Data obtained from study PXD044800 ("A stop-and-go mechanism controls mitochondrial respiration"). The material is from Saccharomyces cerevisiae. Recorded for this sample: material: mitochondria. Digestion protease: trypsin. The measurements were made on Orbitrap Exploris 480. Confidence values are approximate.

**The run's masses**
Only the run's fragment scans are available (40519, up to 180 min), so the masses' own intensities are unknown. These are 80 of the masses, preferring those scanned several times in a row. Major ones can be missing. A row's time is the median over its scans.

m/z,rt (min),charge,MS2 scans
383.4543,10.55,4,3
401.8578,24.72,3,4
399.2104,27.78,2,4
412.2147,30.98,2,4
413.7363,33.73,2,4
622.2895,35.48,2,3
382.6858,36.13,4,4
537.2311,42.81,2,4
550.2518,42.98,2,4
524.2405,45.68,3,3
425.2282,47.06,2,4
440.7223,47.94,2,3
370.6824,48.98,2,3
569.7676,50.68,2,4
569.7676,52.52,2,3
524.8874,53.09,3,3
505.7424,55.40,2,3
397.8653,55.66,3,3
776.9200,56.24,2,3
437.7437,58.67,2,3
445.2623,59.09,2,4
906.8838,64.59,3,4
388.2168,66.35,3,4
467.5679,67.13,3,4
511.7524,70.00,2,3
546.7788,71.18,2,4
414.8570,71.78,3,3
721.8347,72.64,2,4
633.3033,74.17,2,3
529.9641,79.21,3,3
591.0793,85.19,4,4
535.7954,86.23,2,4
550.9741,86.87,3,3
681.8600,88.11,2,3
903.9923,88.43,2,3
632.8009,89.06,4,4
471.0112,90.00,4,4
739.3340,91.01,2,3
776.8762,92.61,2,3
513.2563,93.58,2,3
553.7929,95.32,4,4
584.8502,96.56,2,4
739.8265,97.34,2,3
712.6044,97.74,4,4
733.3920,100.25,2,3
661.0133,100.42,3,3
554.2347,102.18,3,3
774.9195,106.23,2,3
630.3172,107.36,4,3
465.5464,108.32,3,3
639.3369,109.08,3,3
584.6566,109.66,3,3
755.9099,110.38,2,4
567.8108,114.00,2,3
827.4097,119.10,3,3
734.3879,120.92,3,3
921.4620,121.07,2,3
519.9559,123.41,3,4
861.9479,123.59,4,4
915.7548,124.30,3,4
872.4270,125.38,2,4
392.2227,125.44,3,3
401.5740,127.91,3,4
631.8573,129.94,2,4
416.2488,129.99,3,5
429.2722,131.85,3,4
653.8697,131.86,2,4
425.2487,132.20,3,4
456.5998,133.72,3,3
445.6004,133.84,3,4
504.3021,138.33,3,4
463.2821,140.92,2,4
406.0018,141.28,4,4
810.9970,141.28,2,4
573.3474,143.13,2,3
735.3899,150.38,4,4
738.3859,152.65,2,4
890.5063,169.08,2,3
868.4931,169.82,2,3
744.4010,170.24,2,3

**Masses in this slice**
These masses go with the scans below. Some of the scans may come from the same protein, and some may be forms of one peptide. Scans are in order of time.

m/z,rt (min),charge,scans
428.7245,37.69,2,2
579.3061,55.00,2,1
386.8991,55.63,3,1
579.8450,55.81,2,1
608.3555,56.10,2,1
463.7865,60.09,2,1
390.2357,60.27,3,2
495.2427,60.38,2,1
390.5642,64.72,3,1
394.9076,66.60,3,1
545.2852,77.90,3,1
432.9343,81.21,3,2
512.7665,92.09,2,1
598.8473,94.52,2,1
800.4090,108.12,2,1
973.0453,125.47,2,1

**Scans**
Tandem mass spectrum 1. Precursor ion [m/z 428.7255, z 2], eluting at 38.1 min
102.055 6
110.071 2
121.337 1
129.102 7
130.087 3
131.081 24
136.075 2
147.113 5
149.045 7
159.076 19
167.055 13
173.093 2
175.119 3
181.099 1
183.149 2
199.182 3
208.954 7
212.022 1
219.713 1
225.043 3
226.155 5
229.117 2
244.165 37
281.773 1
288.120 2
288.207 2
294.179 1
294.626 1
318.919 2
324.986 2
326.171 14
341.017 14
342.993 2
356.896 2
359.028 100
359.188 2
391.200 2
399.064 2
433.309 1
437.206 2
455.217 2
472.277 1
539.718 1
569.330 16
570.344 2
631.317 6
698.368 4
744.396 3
Peak identities: 147.113 = y1 +K; 244.165 = y2 +P; 359.188 = y3 +D; 472.277 = y4 +L; 569.330 = y5 +P; 698.368 = y6 +E; 159.076 = b2 +SA; 288.120 = b3 +E; 129.102 = y1-H2O; 130.087 = y1-NH3; 226.155 = y2-H2O; 131.081 = a2; 326.171 = internal PLD; 102.055 = imm E
First choice: SAEPLDPK
Match probability: 0.99

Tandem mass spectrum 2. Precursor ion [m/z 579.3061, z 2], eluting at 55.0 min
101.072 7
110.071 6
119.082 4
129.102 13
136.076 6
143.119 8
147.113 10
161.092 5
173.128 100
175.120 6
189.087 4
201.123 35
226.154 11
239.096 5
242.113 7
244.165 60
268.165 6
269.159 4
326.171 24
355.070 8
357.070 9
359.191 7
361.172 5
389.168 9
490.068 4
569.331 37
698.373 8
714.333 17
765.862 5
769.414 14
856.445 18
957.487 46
Relative to scan 1, the neutral mass is about 301.16 Da heavier. Recurring here: that scan's y1, y2, y3, y5 and y6.
Peak identities: 147.113 = y1 +K; 244.165 = y2 +P; 359.191 = y3 +D; 569.331 = y5 +PL; 698.373 = y6 +E; 769.414 = y7 +A; 856.445 = y8 +S; 957.487 = y9 +T; 201.123 = b2 +TV; 129.102 = y1-H2O; 226.154 = y2-H2O; 173.128 = a2; 161.092 = internal TS-CO; 189.087 = internal TS; 326.171 = internal PLD; 389.168 = internal TSAE
First choice: TVTSAEPLDPK
Match probability: 0.99

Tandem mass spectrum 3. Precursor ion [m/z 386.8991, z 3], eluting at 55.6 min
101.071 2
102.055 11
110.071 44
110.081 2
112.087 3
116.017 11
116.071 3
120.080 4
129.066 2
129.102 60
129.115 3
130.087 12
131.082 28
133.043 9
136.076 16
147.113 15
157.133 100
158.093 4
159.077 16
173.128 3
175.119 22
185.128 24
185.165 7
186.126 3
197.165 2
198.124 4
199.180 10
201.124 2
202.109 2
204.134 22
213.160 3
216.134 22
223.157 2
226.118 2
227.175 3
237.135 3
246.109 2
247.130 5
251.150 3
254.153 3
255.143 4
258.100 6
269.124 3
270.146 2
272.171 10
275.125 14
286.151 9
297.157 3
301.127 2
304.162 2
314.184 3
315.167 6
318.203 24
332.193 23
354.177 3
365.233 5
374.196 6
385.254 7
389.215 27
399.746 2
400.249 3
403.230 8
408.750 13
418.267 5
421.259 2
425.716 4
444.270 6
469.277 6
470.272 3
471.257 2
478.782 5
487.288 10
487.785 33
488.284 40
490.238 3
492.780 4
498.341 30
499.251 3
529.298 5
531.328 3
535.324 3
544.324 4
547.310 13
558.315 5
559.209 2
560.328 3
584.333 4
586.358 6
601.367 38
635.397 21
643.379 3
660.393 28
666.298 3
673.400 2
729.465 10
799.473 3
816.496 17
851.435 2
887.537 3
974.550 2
Peak identities: 147.113 = y1 +K; 204.134 = y2 +G; 332.193 = y3 +Q; 389.215 = y4 +G; 488.284 = y5 +V; 601.367 = y6 +L; 729.465 = y7 +K; 365.233 = y7++; 816.496 = y8 +S; 408.750 = y8++; 887.537 = y9 +A; 444.270 = y9++; 974.550 = y10 +S; 487.785 = y10++; 544.324 = y11++ +L; 185.128 = b2 +AL; 129.102 = y1-H2O; 130.087 = y1-NH3; 314.184 = y3-H2O; 315.167 = y3-NH3; 471.257 = y5-NH3; 584.333 = y6-NH3; 799.473 = y8-NH3; 399.746 = y8-H2O++; 478.782 = y10-H2O++; 535.324 = y11-H2O++; 254.153 = b3-H2O; 469.277 = b10-H2O++; 157.133 = a2; 131.082 = internal SA-CO; 159.077 = internal SA; 173.128 = internal LS-CO; 185.165 = internal LV-CO; 198.124 = internal SK-H2O; 201.124 = internal LS; 213.160 = internal LV; 216.134 = internal SK; 246.109 = internal SAS; 101.071 = imm Q
First choice: ALSASKLVGQGK
Match probability: 0.99

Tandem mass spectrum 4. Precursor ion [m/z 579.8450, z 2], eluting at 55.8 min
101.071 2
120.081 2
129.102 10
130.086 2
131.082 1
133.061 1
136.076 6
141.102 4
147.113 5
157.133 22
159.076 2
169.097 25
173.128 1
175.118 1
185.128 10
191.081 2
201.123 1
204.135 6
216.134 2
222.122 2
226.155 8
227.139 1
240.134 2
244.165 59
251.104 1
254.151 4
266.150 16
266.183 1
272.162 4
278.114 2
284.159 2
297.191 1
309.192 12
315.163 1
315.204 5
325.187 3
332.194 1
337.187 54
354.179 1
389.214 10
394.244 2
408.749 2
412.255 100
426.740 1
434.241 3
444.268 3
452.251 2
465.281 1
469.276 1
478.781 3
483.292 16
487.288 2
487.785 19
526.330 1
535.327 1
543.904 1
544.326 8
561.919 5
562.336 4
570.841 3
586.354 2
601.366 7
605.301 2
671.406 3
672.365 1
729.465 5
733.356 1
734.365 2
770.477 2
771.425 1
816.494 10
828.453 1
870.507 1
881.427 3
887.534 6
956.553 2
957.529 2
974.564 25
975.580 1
Same neutral mass as scan 3, at another charge and at about the same time. The peaks in common include that scan's y7, y8, y8++, y9, y9++, y10, y10++ and y11++.
Peak identities: 147.113 = y1 +K; 204.135 = y2 +G; 332.194 = y3 +Q; 389.214 = y4 +G; 601.366 = y6 +LV; 729.465 = y7 +K; 816.494 = y8 +S; 408.749 = y8++; 887.534 = y9 +A; 444.268 = y9++; 974.564 = y10 +S; 487.785 = y10++; 544.326 = y11++ +L; 185.128 = b2 +AL; 272.162 = b3 +S; 671.406 = b7; 770.477 = b8 +V; 129.102 = y1-H2O; 130.086 = y1-NH3; 315.163 = y3-NH3; 870.507 = y9-NH3; 956.553 = y10-H2O; 957.529 = y10-NH3; 478.781 = y10-H2O++; 535.327 = y11-H2O++; 254.151 = b3-H2O; 325.187 = b4-H2O; 469.276 = b10-H2O++; 157.133 = a2; 244.165 = a3; 570.841 = prec-H2O++; 131.082 = internal SA-CO; 159.076 = internal SA; 173.128 = internal LS-CO; 201.123 = internal LS; 216.134 = internal SK; 101.071 = imm Q
First choice: ALSASKLVGQGK
Match probability: 0.99

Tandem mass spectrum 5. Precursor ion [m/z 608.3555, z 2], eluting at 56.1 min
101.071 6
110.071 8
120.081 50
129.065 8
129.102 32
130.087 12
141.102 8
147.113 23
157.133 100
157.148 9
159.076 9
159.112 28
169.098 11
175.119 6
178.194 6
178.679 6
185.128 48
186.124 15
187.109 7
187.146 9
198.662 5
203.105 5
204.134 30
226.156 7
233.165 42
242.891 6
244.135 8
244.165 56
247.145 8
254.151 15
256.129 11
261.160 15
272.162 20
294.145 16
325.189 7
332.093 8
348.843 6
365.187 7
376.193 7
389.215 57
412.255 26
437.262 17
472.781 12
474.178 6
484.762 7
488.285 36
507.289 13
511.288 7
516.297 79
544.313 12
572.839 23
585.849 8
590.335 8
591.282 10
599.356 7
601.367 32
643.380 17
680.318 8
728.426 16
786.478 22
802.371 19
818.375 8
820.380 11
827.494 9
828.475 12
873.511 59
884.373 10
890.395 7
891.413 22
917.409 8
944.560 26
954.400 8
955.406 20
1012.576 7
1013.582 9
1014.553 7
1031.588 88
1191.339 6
Compared with scan 3, the neutral mass is about 57.02 Da heavier. Recurring here: scan 3's b2, y1, y2, y4, y5 and y6. Moved by the same mass, divided by the ion's charge: that scan's y7 to 786.478, y8 to 873.511, y8++ to 437.262, y9 to 944.560, y9++ to 472.781.
Peak identities: 147.113 = y1 +K; 204.134 = y2 +G; 389.215 = y4 +GQ; 488.285 = y5 +V; 601.367 = y6 +L; 786.478 = y7 +K(cam); 873.511 = y8 +S; 437.262 = y8++; 944.560 = y9 +A; 472.781 = y9++; 1031.588 = y10 +S; 516.297 = y10++; 572.839 = y11++ +L; 185.128 = b2 +AL; 272.162 = b3 +S; 728.426 = b7; 827.494 = b8 +V; 1012.576 = b10 +GQ; 129.102 = y1-H2O; 130.087 = y1-NH3; 186.124 = y2-H2O; 187.109 = y2-NH3; 1013.582 = y10-H2O; 1014.553 = y10-NH3; 507.289 = y10-H2O++; 254.151 = b3-H2O; 325.189 = b4-H2O; 157.133 = a2; 244.165 = a3; 599.356 = prec-H2O++; 159.076 = internal SA; 101.071 = imm Q
First choice: ALSASK(cam)LVGQGK
Match probability: 0.90

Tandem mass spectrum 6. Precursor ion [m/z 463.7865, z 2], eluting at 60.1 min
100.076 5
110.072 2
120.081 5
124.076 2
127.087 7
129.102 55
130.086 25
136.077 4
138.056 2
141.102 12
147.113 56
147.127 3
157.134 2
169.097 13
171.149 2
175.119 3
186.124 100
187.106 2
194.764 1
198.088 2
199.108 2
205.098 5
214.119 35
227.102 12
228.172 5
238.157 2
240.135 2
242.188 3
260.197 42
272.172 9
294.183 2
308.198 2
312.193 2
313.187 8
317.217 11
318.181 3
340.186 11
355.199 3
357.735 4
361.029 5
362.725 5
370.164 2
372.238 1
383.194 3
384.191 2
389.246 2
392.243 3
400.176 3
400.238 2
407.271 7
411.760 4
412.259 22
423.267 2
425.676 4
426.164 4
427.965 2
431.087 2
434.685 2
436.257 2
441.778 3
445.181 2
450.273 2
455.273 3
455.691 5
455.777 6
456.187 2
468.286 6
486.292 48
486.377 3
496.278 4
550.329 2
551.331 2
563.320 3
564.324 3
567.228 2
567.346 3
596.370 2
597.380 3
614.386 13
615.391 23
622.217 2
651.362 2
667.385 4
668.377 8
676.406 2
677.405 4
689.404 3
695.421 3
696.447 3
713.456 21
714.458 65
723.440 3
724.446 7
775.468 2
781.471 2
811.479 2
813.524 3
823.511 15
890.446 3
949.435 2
Peak identities: 147.113 = y1 +K; 260.197 = y2 +I; 486.292 = y4 +PE; 614.386 = y5 +K; 713.456 = y6 +V; 214.119 = b2 +NV; 313.187 = b3 +V; 129.102 = y1-H2O; 130.086 = y1-NH3; 242.188 = y2-H2O; 468.286 = y4-H2O; 423.267 = b4-H2O; 186.124 = a2; 455.273 = prec-NH3++; 199.108 = internal PE-CO; 227.102 = internal PE; 228.172 = internal VK; 340.186 = internal PEI; 355.199 = internal KPE
First choice: NVVKPEIK
Match probability: 0.99

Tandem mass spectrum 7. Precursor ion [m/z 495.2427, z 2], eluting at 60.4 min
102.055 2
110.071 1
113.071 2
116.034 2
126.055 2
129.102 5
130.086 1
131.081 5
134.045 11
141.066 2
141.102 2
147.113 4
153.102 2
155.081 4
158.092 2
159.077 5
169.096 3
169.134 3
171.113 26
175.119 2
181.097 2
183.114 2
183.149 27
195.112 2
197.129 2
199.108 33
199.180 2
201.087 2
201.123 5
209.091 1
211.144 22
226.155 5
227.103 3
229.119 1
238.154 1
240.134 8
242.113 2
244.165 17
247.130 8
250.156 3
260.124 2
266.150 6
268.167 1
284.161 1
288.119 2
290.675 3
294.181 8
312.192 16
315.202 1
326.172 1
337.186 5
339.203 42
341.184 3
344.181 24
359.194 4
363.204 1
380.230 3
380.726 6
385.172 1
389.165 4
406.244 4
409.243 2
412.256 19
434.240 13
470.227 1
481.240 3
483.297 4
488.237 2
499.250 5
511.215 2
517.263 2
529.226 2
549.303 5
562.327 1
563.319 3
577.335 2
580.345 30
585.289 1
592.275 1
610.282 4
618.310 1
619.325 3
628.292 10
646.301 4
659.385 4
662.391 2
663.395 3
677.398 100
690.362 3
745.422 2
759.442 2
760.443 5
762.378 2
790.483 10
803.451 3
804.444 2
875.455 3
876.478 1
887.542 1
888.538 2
Peak identities: 134.045 = y1 +D; 247.130 = y2 +L; 344.181 = y3 +P; 159.077 = b2 +GT; 359.194 = b4 +VT; 517.263 = b6 +SA; 646.301 = b7 +E; 116.034 = y1-H2O; 229.119 = y2-H2O; 326.172 = y3-H2O; 141.066 = b2-H2O; 240.134 = b3-H2O; 341.184 = b4-H2O; 499.250 = b6-H2O; 628.292 = b7-H2O; 131.081 = a2; 618.310 = a7; 102.055 = imm E
First choice: GTVTSAEPLD
Match probability: 0.90

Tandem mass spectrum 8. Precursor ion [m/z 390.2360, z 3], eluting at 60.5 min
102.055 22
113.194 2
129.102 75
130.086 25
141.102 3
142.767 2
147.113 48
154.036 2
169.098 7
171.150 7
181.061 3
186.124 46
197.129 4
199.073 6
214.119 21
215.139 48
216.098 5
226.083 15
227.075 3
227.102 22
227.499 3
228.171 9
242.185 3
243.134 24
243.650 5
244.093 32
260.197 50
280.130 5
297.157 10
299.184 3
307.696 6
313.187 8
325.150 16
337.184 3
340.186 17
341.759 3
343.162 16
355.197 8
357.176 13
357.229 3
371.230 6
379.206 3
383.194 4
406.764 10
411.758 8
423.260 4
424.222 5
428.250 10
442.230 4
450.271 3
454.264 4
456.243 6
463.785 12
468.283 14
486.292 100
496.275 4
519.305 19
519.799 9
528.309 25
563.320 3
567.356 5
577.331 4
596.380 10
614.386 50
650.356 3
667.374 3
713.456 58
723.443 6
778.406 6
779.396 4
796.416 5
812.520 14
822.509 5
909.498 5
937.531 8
Compared with scan 6, the neutral mass is about 242.13 Da heavier. Shared peaks include scan 6's y1, y2, y4, y5 and y6. Shifted by that mass: scan 6's b2 to 456.243 (b4 here).
Peak identities: 147.113 = y1 +K; 260.197 = y2 +I; 486.292 = y4 +PE; 243.650 = y4++; 614.386 = y5 +K; 307.696 = y5++; 713.456 = y6 +V; 357.229 = y6++; 812.520 = y7 +V; 406.764 = y7++; 463.785 = y8++ +N; 528.309 = y9++ +E; 243.134 = b2 +LE; 357.176 = b3 +N; 456.243 = b4 +V; 909.498 = b8; 129.102 = y1-H2O; 130.086 = y1-NH3; 242.185 = y2-H2O; 371.230 = y3-H2O; 468.283 = y4-H2O; 596.380 = y5-H2O; 299.184 = y5-NH3++; 519.305 = y9-H2O++; 519.799 = y9-NH3++; 215.139 = a2; 428.250 = a4; 186.124 = internal NV-CO; 214.119 = internal NV; 216.098 = internal EN-CO; 226.083 = internal EN-H2O; 227.102 = internal PE; 228.171 = internal VK; 244.093 = internal EN; 313.187 = internal NVV; 325.150 = internal ENV-H2O; 337.184 = internal KPE-H2O; 340.186 = internal PEI; 343.162 = internal ENV; 355.197 = internal KPE; 442.230 = internal ENVV; 454.264 = internal VKPE; 102.055 = imm E
First choice: LENVVKPEIK
Match probability: 0.99

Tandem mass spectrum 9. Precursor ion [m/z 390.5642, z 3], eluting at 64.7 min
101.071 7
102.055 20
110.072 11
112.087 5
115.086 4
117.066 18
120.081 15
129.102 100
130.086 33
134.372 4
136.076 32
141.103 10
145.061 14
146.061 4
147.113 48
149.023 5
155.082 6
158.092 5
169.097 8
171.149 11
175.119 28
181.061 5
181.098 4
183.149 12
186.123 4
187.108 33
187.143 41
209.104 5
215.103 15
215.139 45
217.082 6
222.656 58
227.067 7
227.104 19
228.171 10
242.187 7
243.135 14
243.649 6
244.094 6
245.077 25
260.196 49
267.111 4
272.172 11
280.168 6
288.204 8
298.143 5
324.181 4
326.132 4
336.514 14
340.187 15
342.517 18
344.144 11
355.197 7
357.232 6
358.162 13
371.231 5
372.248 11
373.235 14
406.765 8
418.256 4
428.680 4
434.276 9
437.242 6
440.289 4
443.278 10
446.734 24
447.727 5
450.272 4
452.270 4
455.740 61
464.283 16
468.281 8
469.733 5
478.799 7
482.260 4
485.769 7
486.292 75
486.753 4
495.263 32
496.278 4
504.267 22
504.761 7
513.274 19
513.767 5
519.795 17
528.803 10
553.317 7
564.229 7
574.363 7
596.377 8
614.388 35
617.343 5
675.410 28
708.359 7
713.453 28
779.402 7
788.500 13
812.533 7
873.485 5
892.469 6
Compared with scan 8, this peptide measures about 0.98 Da heavier. The peaks in common include that scan's y2, y4, y4++, y5, y6, y6++, y7 and y7++. Moved by the same mass, divided by the ion's charge: scan 8's b3 to 358.162, y8++ to 464.283, y9++ to 528.803.
Peak identities: 147.113 = y1 +K; 260.196 = y2 +I; 486.292 = y4 +PE; 243.649 = y4++; 614.388 = y5 +K; 713.453 = y6 +V; 357.232 = y6++; 812.533 = y7 +V; 406.765 = y7++; 464.283 = y8++ +N(deam); 528.803 = y9++ +E; 243.135 = b2 +LE; 358.162 = b3 +N(deam); 455.740 = b8++; 129.102 = y1-H2O; 130.086 = y1-NH3; 242.187 = y2-H2O; 371.231 = y3-H2O; 468.281 = y4-H2O; 596.377 = y5-H2O; 519.795 = y9-H2O++; 892.469 = b8-H2O; 446.734 = b8-H2O++; 215.139 = a2; 340.187 = internal PEI; 344.144 = internal EN(deam)V; 355.197 = internal KPE; 102.055 = imm E
First choice: LEN(deam)VVKPEIK
Match probability: 0.99

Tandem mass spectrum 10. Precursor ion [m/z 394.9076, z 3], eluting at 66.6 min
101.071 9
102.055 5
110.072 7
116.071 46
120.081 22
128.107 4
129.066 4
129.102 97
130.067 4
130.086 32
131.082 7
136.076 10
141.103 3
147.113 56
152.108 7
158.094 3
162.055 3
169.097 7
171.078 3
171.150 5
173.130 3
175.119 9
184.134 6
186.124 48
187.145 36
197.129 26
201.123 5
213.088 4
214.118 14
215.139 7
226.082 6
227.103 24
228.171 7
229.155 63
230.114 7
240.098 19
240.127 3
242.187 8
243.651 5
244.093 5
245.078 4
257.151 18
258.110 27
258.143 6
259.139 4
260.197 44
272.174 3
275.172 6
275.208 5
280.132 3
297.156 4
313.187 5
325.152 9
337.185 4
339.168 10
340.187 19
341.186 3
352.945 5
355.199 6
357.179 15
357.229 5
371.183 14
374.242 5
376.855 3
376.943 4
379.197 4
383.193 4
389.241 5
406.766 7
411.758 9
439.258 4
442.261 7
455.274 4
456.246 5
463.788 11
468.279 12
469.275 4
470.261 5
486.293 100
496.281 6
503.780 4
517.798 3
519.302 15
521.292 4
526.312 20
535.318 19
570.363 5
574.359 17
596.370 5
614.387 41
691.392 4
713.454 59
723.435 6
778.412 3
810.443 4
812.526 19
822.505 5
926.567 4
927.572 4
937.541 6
Against scan 8, the neutral mass is about 14.01 Da heavier. Shared peaks include scan 8's y4, y4++, y5, y6, y6++, y7, y7++ and y8++. Shifted by that mass, divided by the ion's charge: scan 8's b2 to 257.151, b4 to 470.261, y9++ to 535.318.
Peak identities: 147.113 = y1 +K; 260.197 = y2 +I; 389.241 = y3 +E; 486.293 = y4 +P; 243.651 = y4++; 614.387 = y5 +K; 713.454 = y6 +V; 357.229 = y6++; 812.526 = y7 +V; 406.766 = y7++; 926.567 = y8 +N; 463.788 = y8++; 535.318 = y9++ +E(me); 257.151 = b2 +LE(me); 470.261 = b4 +NV; 129.102 = y1-H2O; 130.086 = y1-NH3; 242.187 = y2-H2O; 468.279 = y4-H2O; 455.274 = y8-NH3++; 526.312 = y9-H2O++; 229.155 = a2; 186.124 = internal NV-CO; 214.118 = internal NV; 227.103 = internal PE; 228.171 = internal VK; 230.114 = internal E(me)N-CO; 240.098 = internal E(me)N-H2O; 258.110 = internal E(me)N; 313.187 = internal NVV; 337.185 = internal KPE-H2O; 339.168 = internal E(me)NV-H2O; 340.187 = internal PEI; 355.199 = internal KPE; 357.179 = internal E(me)NV; 456.246 = internal E(me)NVV; 102.055 = imm E; 927.572 = y8 isotope
First choice: LE(me)NVVKPEIK
Match probability: 0.90

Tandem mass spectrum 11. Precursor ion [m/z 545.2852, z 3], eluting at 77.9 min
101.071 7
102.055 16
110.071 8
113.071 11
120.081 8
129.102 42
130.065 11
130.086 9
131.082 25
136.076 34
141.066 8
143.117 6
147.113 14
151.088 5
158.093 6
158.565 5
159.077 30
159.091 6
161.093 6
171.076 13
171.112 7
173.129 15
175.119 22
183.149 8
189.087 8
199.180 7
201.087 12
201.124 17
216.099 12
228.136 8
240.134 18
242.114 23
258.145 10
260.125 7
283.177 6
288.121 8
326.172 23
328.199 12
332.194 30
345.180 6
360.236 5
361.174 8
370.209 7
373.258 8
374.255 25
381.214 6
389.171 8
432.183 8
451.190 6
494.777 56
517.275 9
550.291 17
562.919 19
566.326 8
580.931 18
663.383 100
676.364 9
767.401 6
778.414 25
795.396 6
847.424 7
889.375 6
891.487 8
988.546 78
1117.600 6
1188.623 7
Relative to scan 7, the neutral mass is about 644.36 Da heavier. Shared peaks include that scan's b2. Shifted by that mass: that scan's y1 to 778.414 (y6 here), y2 to 891.487 (y7 here), y3 to 988.546 (y8 here).
Peak identities: 147.113 = y1 +K; 381.214 = y3 +SF; 566.326 = y4 +K(cam); 663.383 = y5 +P; 332.194 = y5++; 778.414 = y6 +D; 891.487 = y7 +L; 988.546 = y8 +P; 494.777 = y8++; 1117.600 = y9 +E; 1188.623 = y10 +A; 159.077 = b2 +GT; 258.145 = b3 +V; 129.102 = y1-H2O; 130.086 = y1-NH3; 550.291 = y9-H2O++; 141.066 = b2-H2O; 240.134 = b3-H2O; 131.082 = a2; 161.093 = internal TS-CO; 171.076 = internal TS-H2O; 173.129 = internal TV-CO; 189.087 = internal TS; 201.087 = internal AE; 201.124 = internal TV; 242.114 = internal TSA-H2O; 260.125 = internal TSA; 283.177 = internal PK(cam); 288.121 = internal SAE; 326.172 = internal PLD; 370.209 = internal PK(cam)S; 517.275 = internal PK(cam)SF; 102.055 = imm E; 120.081 = imm F
First choice: GTVTSAEPLDPK(cam)SFK
Match probability: 0.90

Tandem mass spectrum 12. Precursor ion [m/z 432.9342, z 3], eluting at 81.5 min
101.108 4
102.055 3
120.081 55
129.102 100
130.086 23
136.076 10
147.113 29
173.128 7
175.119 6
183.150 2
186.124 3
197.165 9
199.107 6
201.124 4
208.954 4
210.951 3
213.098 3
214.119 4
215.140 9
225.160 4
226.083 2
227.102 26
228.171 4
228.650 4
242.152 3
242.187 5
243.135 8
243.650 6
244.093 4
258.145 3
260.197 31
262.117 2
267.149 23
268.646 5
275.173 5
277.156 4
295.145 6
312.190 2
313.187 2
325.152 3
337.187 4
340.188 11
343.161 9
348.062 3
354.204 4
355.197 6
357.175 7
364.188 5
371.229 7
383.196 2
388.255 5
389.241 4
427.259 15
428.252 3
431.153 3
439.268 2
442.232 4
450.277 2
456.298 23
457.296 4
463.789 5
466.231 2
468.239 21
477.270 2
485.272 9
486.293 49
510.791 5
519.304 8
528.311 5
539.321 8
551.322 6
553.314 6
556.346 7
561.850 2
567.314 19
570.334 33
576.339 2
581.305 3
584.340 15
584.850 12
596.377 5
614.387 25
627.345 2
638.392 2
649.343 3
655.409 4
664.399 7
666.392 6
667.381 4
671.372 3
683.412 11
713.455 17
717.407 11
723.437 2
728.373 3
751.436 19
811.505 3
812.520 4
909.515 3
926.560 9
Against scan 8, this peptide measures about 128.09 Da heavier. Shared peaks include scan 8's y2, y4, y4++, y5, y6, y7, y8++ and y9++. Shifted by that mass: scan 8's b2 to 371.229 (b3 here), b3 to 485.272 (b4 here), b4 to 584.340 (b5 here).
Peak identities: 147.113 = y1 +K; 260.197 = y2 +I; 389.241 = y3 +E; 486.293 = y4 +P; 243.650 = y4++; 614.387 = y5 +K; 713.455 = y6 +V; 812.520 = y7 +V; 926.560 = y8 +N; 463.789 = y8++; 528.311 = y9++ +E; 584.850 = y10++ +L; 242.187 = b2 +KL; 371.229 = b3 +E; 485.272 = b4 +N; 584.340 = b5 +V; 683.412 = b6 +V; 811.505 = b7 +K; 519.304 = b9++ +PE; 129.102 = y1-H2O; 130.086 = y1-NH3; 596.377 = y5-H2O; 576.339 = y10-NH3++; 225.160 = b2-NH3; 354.204 = b3-NH3; 567.314 = b5-NH3; 510.791 = b9-NH3++; 101.108 = a1; 556.346 = a5; 427.259 = prec-NH3+++; 313.187 = internal NVV; 325.152 = internal ENV-H2O; 337.187 = internal KPE-H2O; 340.188 = internal PEI; 343.161 = internal ENV; 355.197 = internal KPE; 357.175 = internal LEN; 442.232 = internal ENVV; 102.055 = imm E
First choice: KLENVVKPEIK
Match probability: 0.99

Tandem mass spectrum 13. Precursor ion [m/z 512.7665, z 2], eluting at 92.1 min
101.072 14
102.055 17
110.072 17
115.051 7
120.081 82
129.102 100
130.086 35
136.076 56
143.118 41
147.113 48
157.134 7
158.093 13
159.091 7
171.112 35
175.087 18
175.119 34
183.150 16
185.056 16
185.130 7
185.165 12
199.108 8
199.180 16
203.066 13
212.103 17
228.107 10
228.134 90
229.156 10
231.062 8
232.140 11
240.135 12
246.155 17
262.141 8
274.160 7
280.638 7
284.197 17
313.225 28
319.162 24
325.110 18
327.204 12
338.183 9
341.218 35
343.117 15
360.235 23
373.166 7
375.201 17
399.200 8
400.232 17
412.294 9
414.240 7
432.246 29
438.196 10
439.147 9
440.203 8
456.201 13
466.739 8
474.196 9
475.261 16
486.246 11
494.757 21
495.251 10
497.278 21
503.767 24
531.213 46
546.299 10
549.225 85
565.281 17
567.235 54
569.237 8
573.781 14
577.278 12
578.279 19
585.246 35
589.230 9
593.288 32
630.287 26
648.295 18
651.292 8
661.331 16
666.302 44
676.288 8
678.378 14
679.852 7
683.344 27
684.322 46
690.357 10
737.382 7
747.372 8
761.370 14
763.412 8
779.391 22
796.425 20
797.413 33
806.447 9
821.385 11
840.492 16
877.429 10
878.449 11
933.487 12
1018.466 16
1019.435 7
Peak identities: 147.113 = y1 +K; 262.141 = y2 +D; 319.162 = y3 +G; 432.246 = y4 +L; 585.246 = y5 +E(al); 684.322 = y6 +V; 399.200 = y7++ +I; 115.051 = b2 +GG; 228.134 = b3 +L; 341.218 = b4 +I; 593.288 = b6 +VE(al); 129.102 = y1-H2O; 130.086 = y1-NH3; 414.240 = y4-H2O; 567.235 = y5-H2O; 666.302 = y6-H2O; 779.391 = y7-H2O; 313.225 = a4; 503.767 = prec-H2O++; 284.197 = internal GLI
First choice: GGLIVELGDK with an aluminium ion in place of three protons (+23.958 Da) (unlocalised)
Match probability: 0.90

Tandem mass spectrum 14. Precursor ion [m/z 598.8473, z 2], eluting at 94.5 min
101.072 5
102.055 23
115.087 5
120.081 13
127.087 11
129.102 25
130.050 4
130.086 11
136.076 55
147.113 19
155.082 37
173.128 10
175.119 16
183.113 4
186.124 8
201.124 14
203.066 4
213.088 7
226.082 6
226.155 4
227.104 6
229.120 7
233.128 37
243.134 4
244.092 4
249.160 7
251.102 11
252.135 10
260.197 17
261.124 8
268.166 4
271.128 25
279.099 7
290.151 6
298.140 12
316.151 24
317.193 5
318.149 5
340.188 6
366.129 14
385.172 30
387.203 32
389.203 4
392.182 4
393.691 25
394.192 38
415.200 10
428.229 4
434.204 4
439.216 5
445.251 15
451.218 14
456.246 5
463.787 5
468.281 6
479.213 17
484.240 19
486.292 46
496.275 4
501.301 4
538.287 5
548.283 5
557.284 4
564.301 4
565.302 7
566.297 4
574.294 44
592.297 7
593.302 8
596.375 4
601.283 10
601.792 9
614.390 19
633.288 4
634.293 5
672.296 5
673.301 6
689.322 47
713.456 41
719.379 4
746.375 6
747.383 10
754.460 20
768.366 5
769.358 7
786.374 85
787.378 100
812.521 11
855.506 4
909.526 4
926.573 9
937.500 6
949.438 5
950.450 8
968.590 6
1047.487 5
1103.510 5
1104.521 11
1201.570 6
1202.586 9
Relative to scan 8, the neutral mass is about 27.99 Da heavier. Recurring here: that scan's y1, y2, y4, y5, y6, y7 and y8++. Moved by the same mass: scan 8's b2 to 271.128, b3 to 385.172, b4 to 484.240, b8 to 937.500.
Peak identities: 147.113 = y1 +K; 260.197 = y2 +I; 486.292 = y4 +PE; 614.390 = y5 +K; 713.456 = y6 +V; 812.521 = y7 +V; 926.573 = y8 +N; 463.787 = y8++; 271.128 = b2 +(fo)-LE; 385.172 = b3 +N; 484.240 = b4 +V; 937.500 = b8; 129.102 = y1-H2O; 130.086 = y1-NH3; 468.281 = y4-H2O; 596.375 = y5-H2O; 565.302 = b5-H2O; 243.134 = a2; 456.246 = a4; 340.188 = internal PEI; 102.055 = imm E
First choice: (fo)-LENVVKPEIK
Match probability: 0.85

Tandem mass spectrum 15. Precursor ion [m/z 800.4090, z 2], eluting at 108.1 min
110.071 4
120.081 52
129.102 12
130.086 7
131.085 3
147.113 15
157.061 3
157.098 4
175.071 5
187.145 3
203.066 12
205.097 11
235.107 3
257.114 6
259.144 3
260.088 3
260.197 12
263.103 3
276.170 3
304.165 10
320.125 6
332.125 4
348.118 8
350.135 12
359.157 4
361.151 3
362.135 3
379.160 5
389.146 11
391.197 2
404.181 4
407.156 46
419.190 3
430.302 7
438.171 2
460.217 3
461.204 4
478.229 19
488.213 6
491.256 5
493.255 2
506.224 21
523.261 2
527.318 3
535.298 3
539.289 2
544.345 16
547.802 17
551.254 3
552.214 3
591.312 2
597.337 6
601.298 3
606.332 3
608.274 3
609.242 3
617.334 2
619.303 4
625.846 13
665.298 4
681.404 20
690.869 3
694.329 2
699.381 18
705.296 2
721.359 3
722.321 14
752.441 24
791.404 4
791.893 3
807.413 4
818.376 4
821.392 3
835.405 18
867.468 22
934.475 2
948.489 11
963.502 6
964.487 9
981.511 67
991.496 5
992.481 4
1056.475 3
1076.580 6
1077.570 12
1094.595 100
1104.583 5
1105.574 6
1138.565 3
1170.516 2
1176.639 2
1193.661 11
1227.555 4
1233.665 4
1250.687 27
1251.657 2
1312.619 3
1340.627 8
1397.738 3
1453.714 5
Peak identities: 147.113 = y1 +K; 260.197 = y2 +L; 430.302 = y4 +GL; 544.345 = y5 +N; 681.404 = y6 +H; 752.441 = y7 +A; 867.468 = y8 +D; 981.511 = y9 +N; 491.256 = y9++; 1094.595 = y10 +L; 547.802 = y10++; 1193.661 = y11 +V; 597.337 = y11++; 1250.687 = y12 +G; 625.846 = y12++; 699.381 = y13++ +F; 203.066 = b2 +SD; 350.135 = b3 +F; 407.156 = b4 +G; 506.224 = b5 +V; 619.303 = b6 +L; 1056.475 = b10; 1170.516 = b11 +N; 1340.627 = b13 +GL; 1453.714 = b14 +L; 129.102 = y1-H2O; 130.086 = y1-NH3; 527.318 = y5-NH3; 963.502 = y9-H2O; 964.487 = y9-NH3; 1076.580 = y10-H2O; 1077.570 = y10-NH3; 539.289 = y10-NH3++; 1176.639 = y11-NH3; 1233.665 = y12-NH3; 617.334 = y12-NH3++; 690.869 = y13-NH3++; 332.125 = b3-H2O; 389.146 = b4-H2O; 488.213 = b5-H2O; 601.298 = b6-H2O; 175.071 = a2; 379.160 = a4; 478.229 = a5; 591.312 = a6; 791.404 = prec-H2O++; 791.893 = prec-NH3++; 157.098 = internal GV; 205.097 = internal FG; 235.107 = internal DF-CO; 263.103 = internal DF; 304.165 = internal FGV; 320.125 = internal DFG; 419.190 = internal DFGV; 438.171 = internal NDAH; 110.071 = imm H; 120.081 = imm F
First choice: SDFGVLNDAHNGLLK
Match probability: 0.99

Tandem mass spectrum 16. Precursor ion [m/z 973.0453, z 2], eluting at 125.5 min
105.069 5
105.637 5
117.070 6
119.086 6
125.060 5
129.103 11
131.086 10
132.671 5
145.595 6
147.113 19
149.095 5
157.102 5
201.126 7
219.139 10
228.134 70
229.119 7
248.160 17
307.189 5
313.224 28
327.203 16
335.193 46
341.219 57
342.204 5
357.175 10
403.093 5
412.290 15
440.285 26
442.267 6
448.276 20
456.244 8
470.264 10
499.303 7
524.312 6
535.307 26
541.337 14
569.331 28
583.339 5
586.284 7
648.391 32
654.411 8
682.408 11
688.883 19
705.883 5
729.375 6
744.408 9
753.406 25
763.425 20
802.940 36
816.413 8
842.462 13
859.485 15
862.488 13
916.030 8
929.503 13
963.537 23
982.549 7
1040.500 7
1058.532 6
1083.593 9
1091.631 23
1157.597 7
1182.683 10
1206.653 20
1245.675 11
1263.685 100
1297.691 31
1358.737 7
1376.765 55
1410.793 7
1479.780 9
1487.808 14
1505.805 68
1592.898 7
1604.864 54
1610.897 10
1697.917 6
Against scan 13, the neutral mass is about 920.56 Da heavier. Shared peaks include scan 13's b3, b4 and y1. Shifted by that mass, divided by the ion's charge: that scan's y5 to 1505.805 (y14 here), y6 to 1604.864 (y15 here), y7++ to 859.485 (y16++ here).
Peak identities: 147.113 = y1 +K; 248.160 = y2 +T; 335.193 = y3 +S; 448.276 = y4 +I; 535.307 = y5 +S; 648.391 = y6 +L; 763.425 = y7 +D; 862.488 = y8 +V; 963.537 = y9 +T; 1091.631 = y10 +K; 1206.653 = y11 +D; 1263.685 = y12 +G; 1376.765 = y13 +L; 688.883 = y13++; 1505.805 = y14 +E; 753.406 = y14++; 1604.864 = y15 +V; 802.940 = y15++; 859.485 = y16++ +I; 916.030 = y17++ +L; 228.134 = b3 +GGL; 341.219 = b4 +I; 440.285 = b5 +V; 569.331 = b6 +E; 682.408 = b7 +L; 982.549 = b10 +GDK; 1083.593 = b11 +T; 1182.683 = b12 +V; 1297.691 = b13 +D; 1410.793 = b14 +L; 705.883 = b14++; 1610.897 = b16 +SI; 1697.917 = b17 +S; 129.103 = y1-H2O; 1245.675 = y12-H2O; 1358.737 = y13-H2O; 1487.808 = y14-H2O; 744.408 = y14-H2O++; 1479.780 = b15-H2O; 1592.898 = b16-H2O; 313.224 = a4; 412.290 = a5; 541.337 = a6; 229.119 = internal VE; 342.204 = internal IVE
First choice: GGLIVELGDKTVDLSISTK
Match probability: 0.99

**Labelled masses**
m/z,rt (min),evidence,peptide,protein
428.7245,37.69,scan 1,SAEPLDPK,ATP5
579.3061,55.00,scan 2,TVTSAEPLDPK,ATP5
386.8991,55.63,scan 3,ALSASKLVGQGK,ATP5
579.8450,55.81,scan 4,ALSASKLVGQGK,ATP5
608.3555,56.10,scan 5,ALSASK(cam)LVGQGK,ATP5
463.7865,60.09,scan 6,NVVKPEIK,ATP5
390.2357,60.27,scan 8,LENVVKPEIK,ATP5
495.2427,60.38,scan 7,GTVTSAEPLD,ATP5
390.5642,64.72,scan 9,LEN(deam)VVKPEIK,ATP5
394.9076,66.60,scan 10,LE(me)NVVKPEIK,ATP5
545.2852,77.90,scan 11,GTVTSAEPLDPK(cam)SFK,ATP5
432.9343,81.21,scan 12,KLENVVKPEIK,ATP5
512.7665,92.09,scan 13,"GGLIVELGDK, carrying an aluminium ion in place of three protons (+23.958 Da) at an undetermined site",ATP5
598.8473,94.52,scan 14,(fo)-LENVVKPEIK,ATP5
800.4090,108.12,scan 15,SDFGVLNDAHNGLLK,ATP5
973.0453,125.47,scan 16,GGLIVELGDKTVDLSISTK,ATP5

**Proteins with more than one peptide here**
- Scans 1, 2, 3, 4, 5, 6, 7, 8, 9, 10, 11, 12, 13, 14, 15 and 16: 11 peptides of ATP synthase subunit 5, mitochondrial (ATP5, P09457). These scans cover residues 123-152, 157-168 and 171-200 of its 212 residues.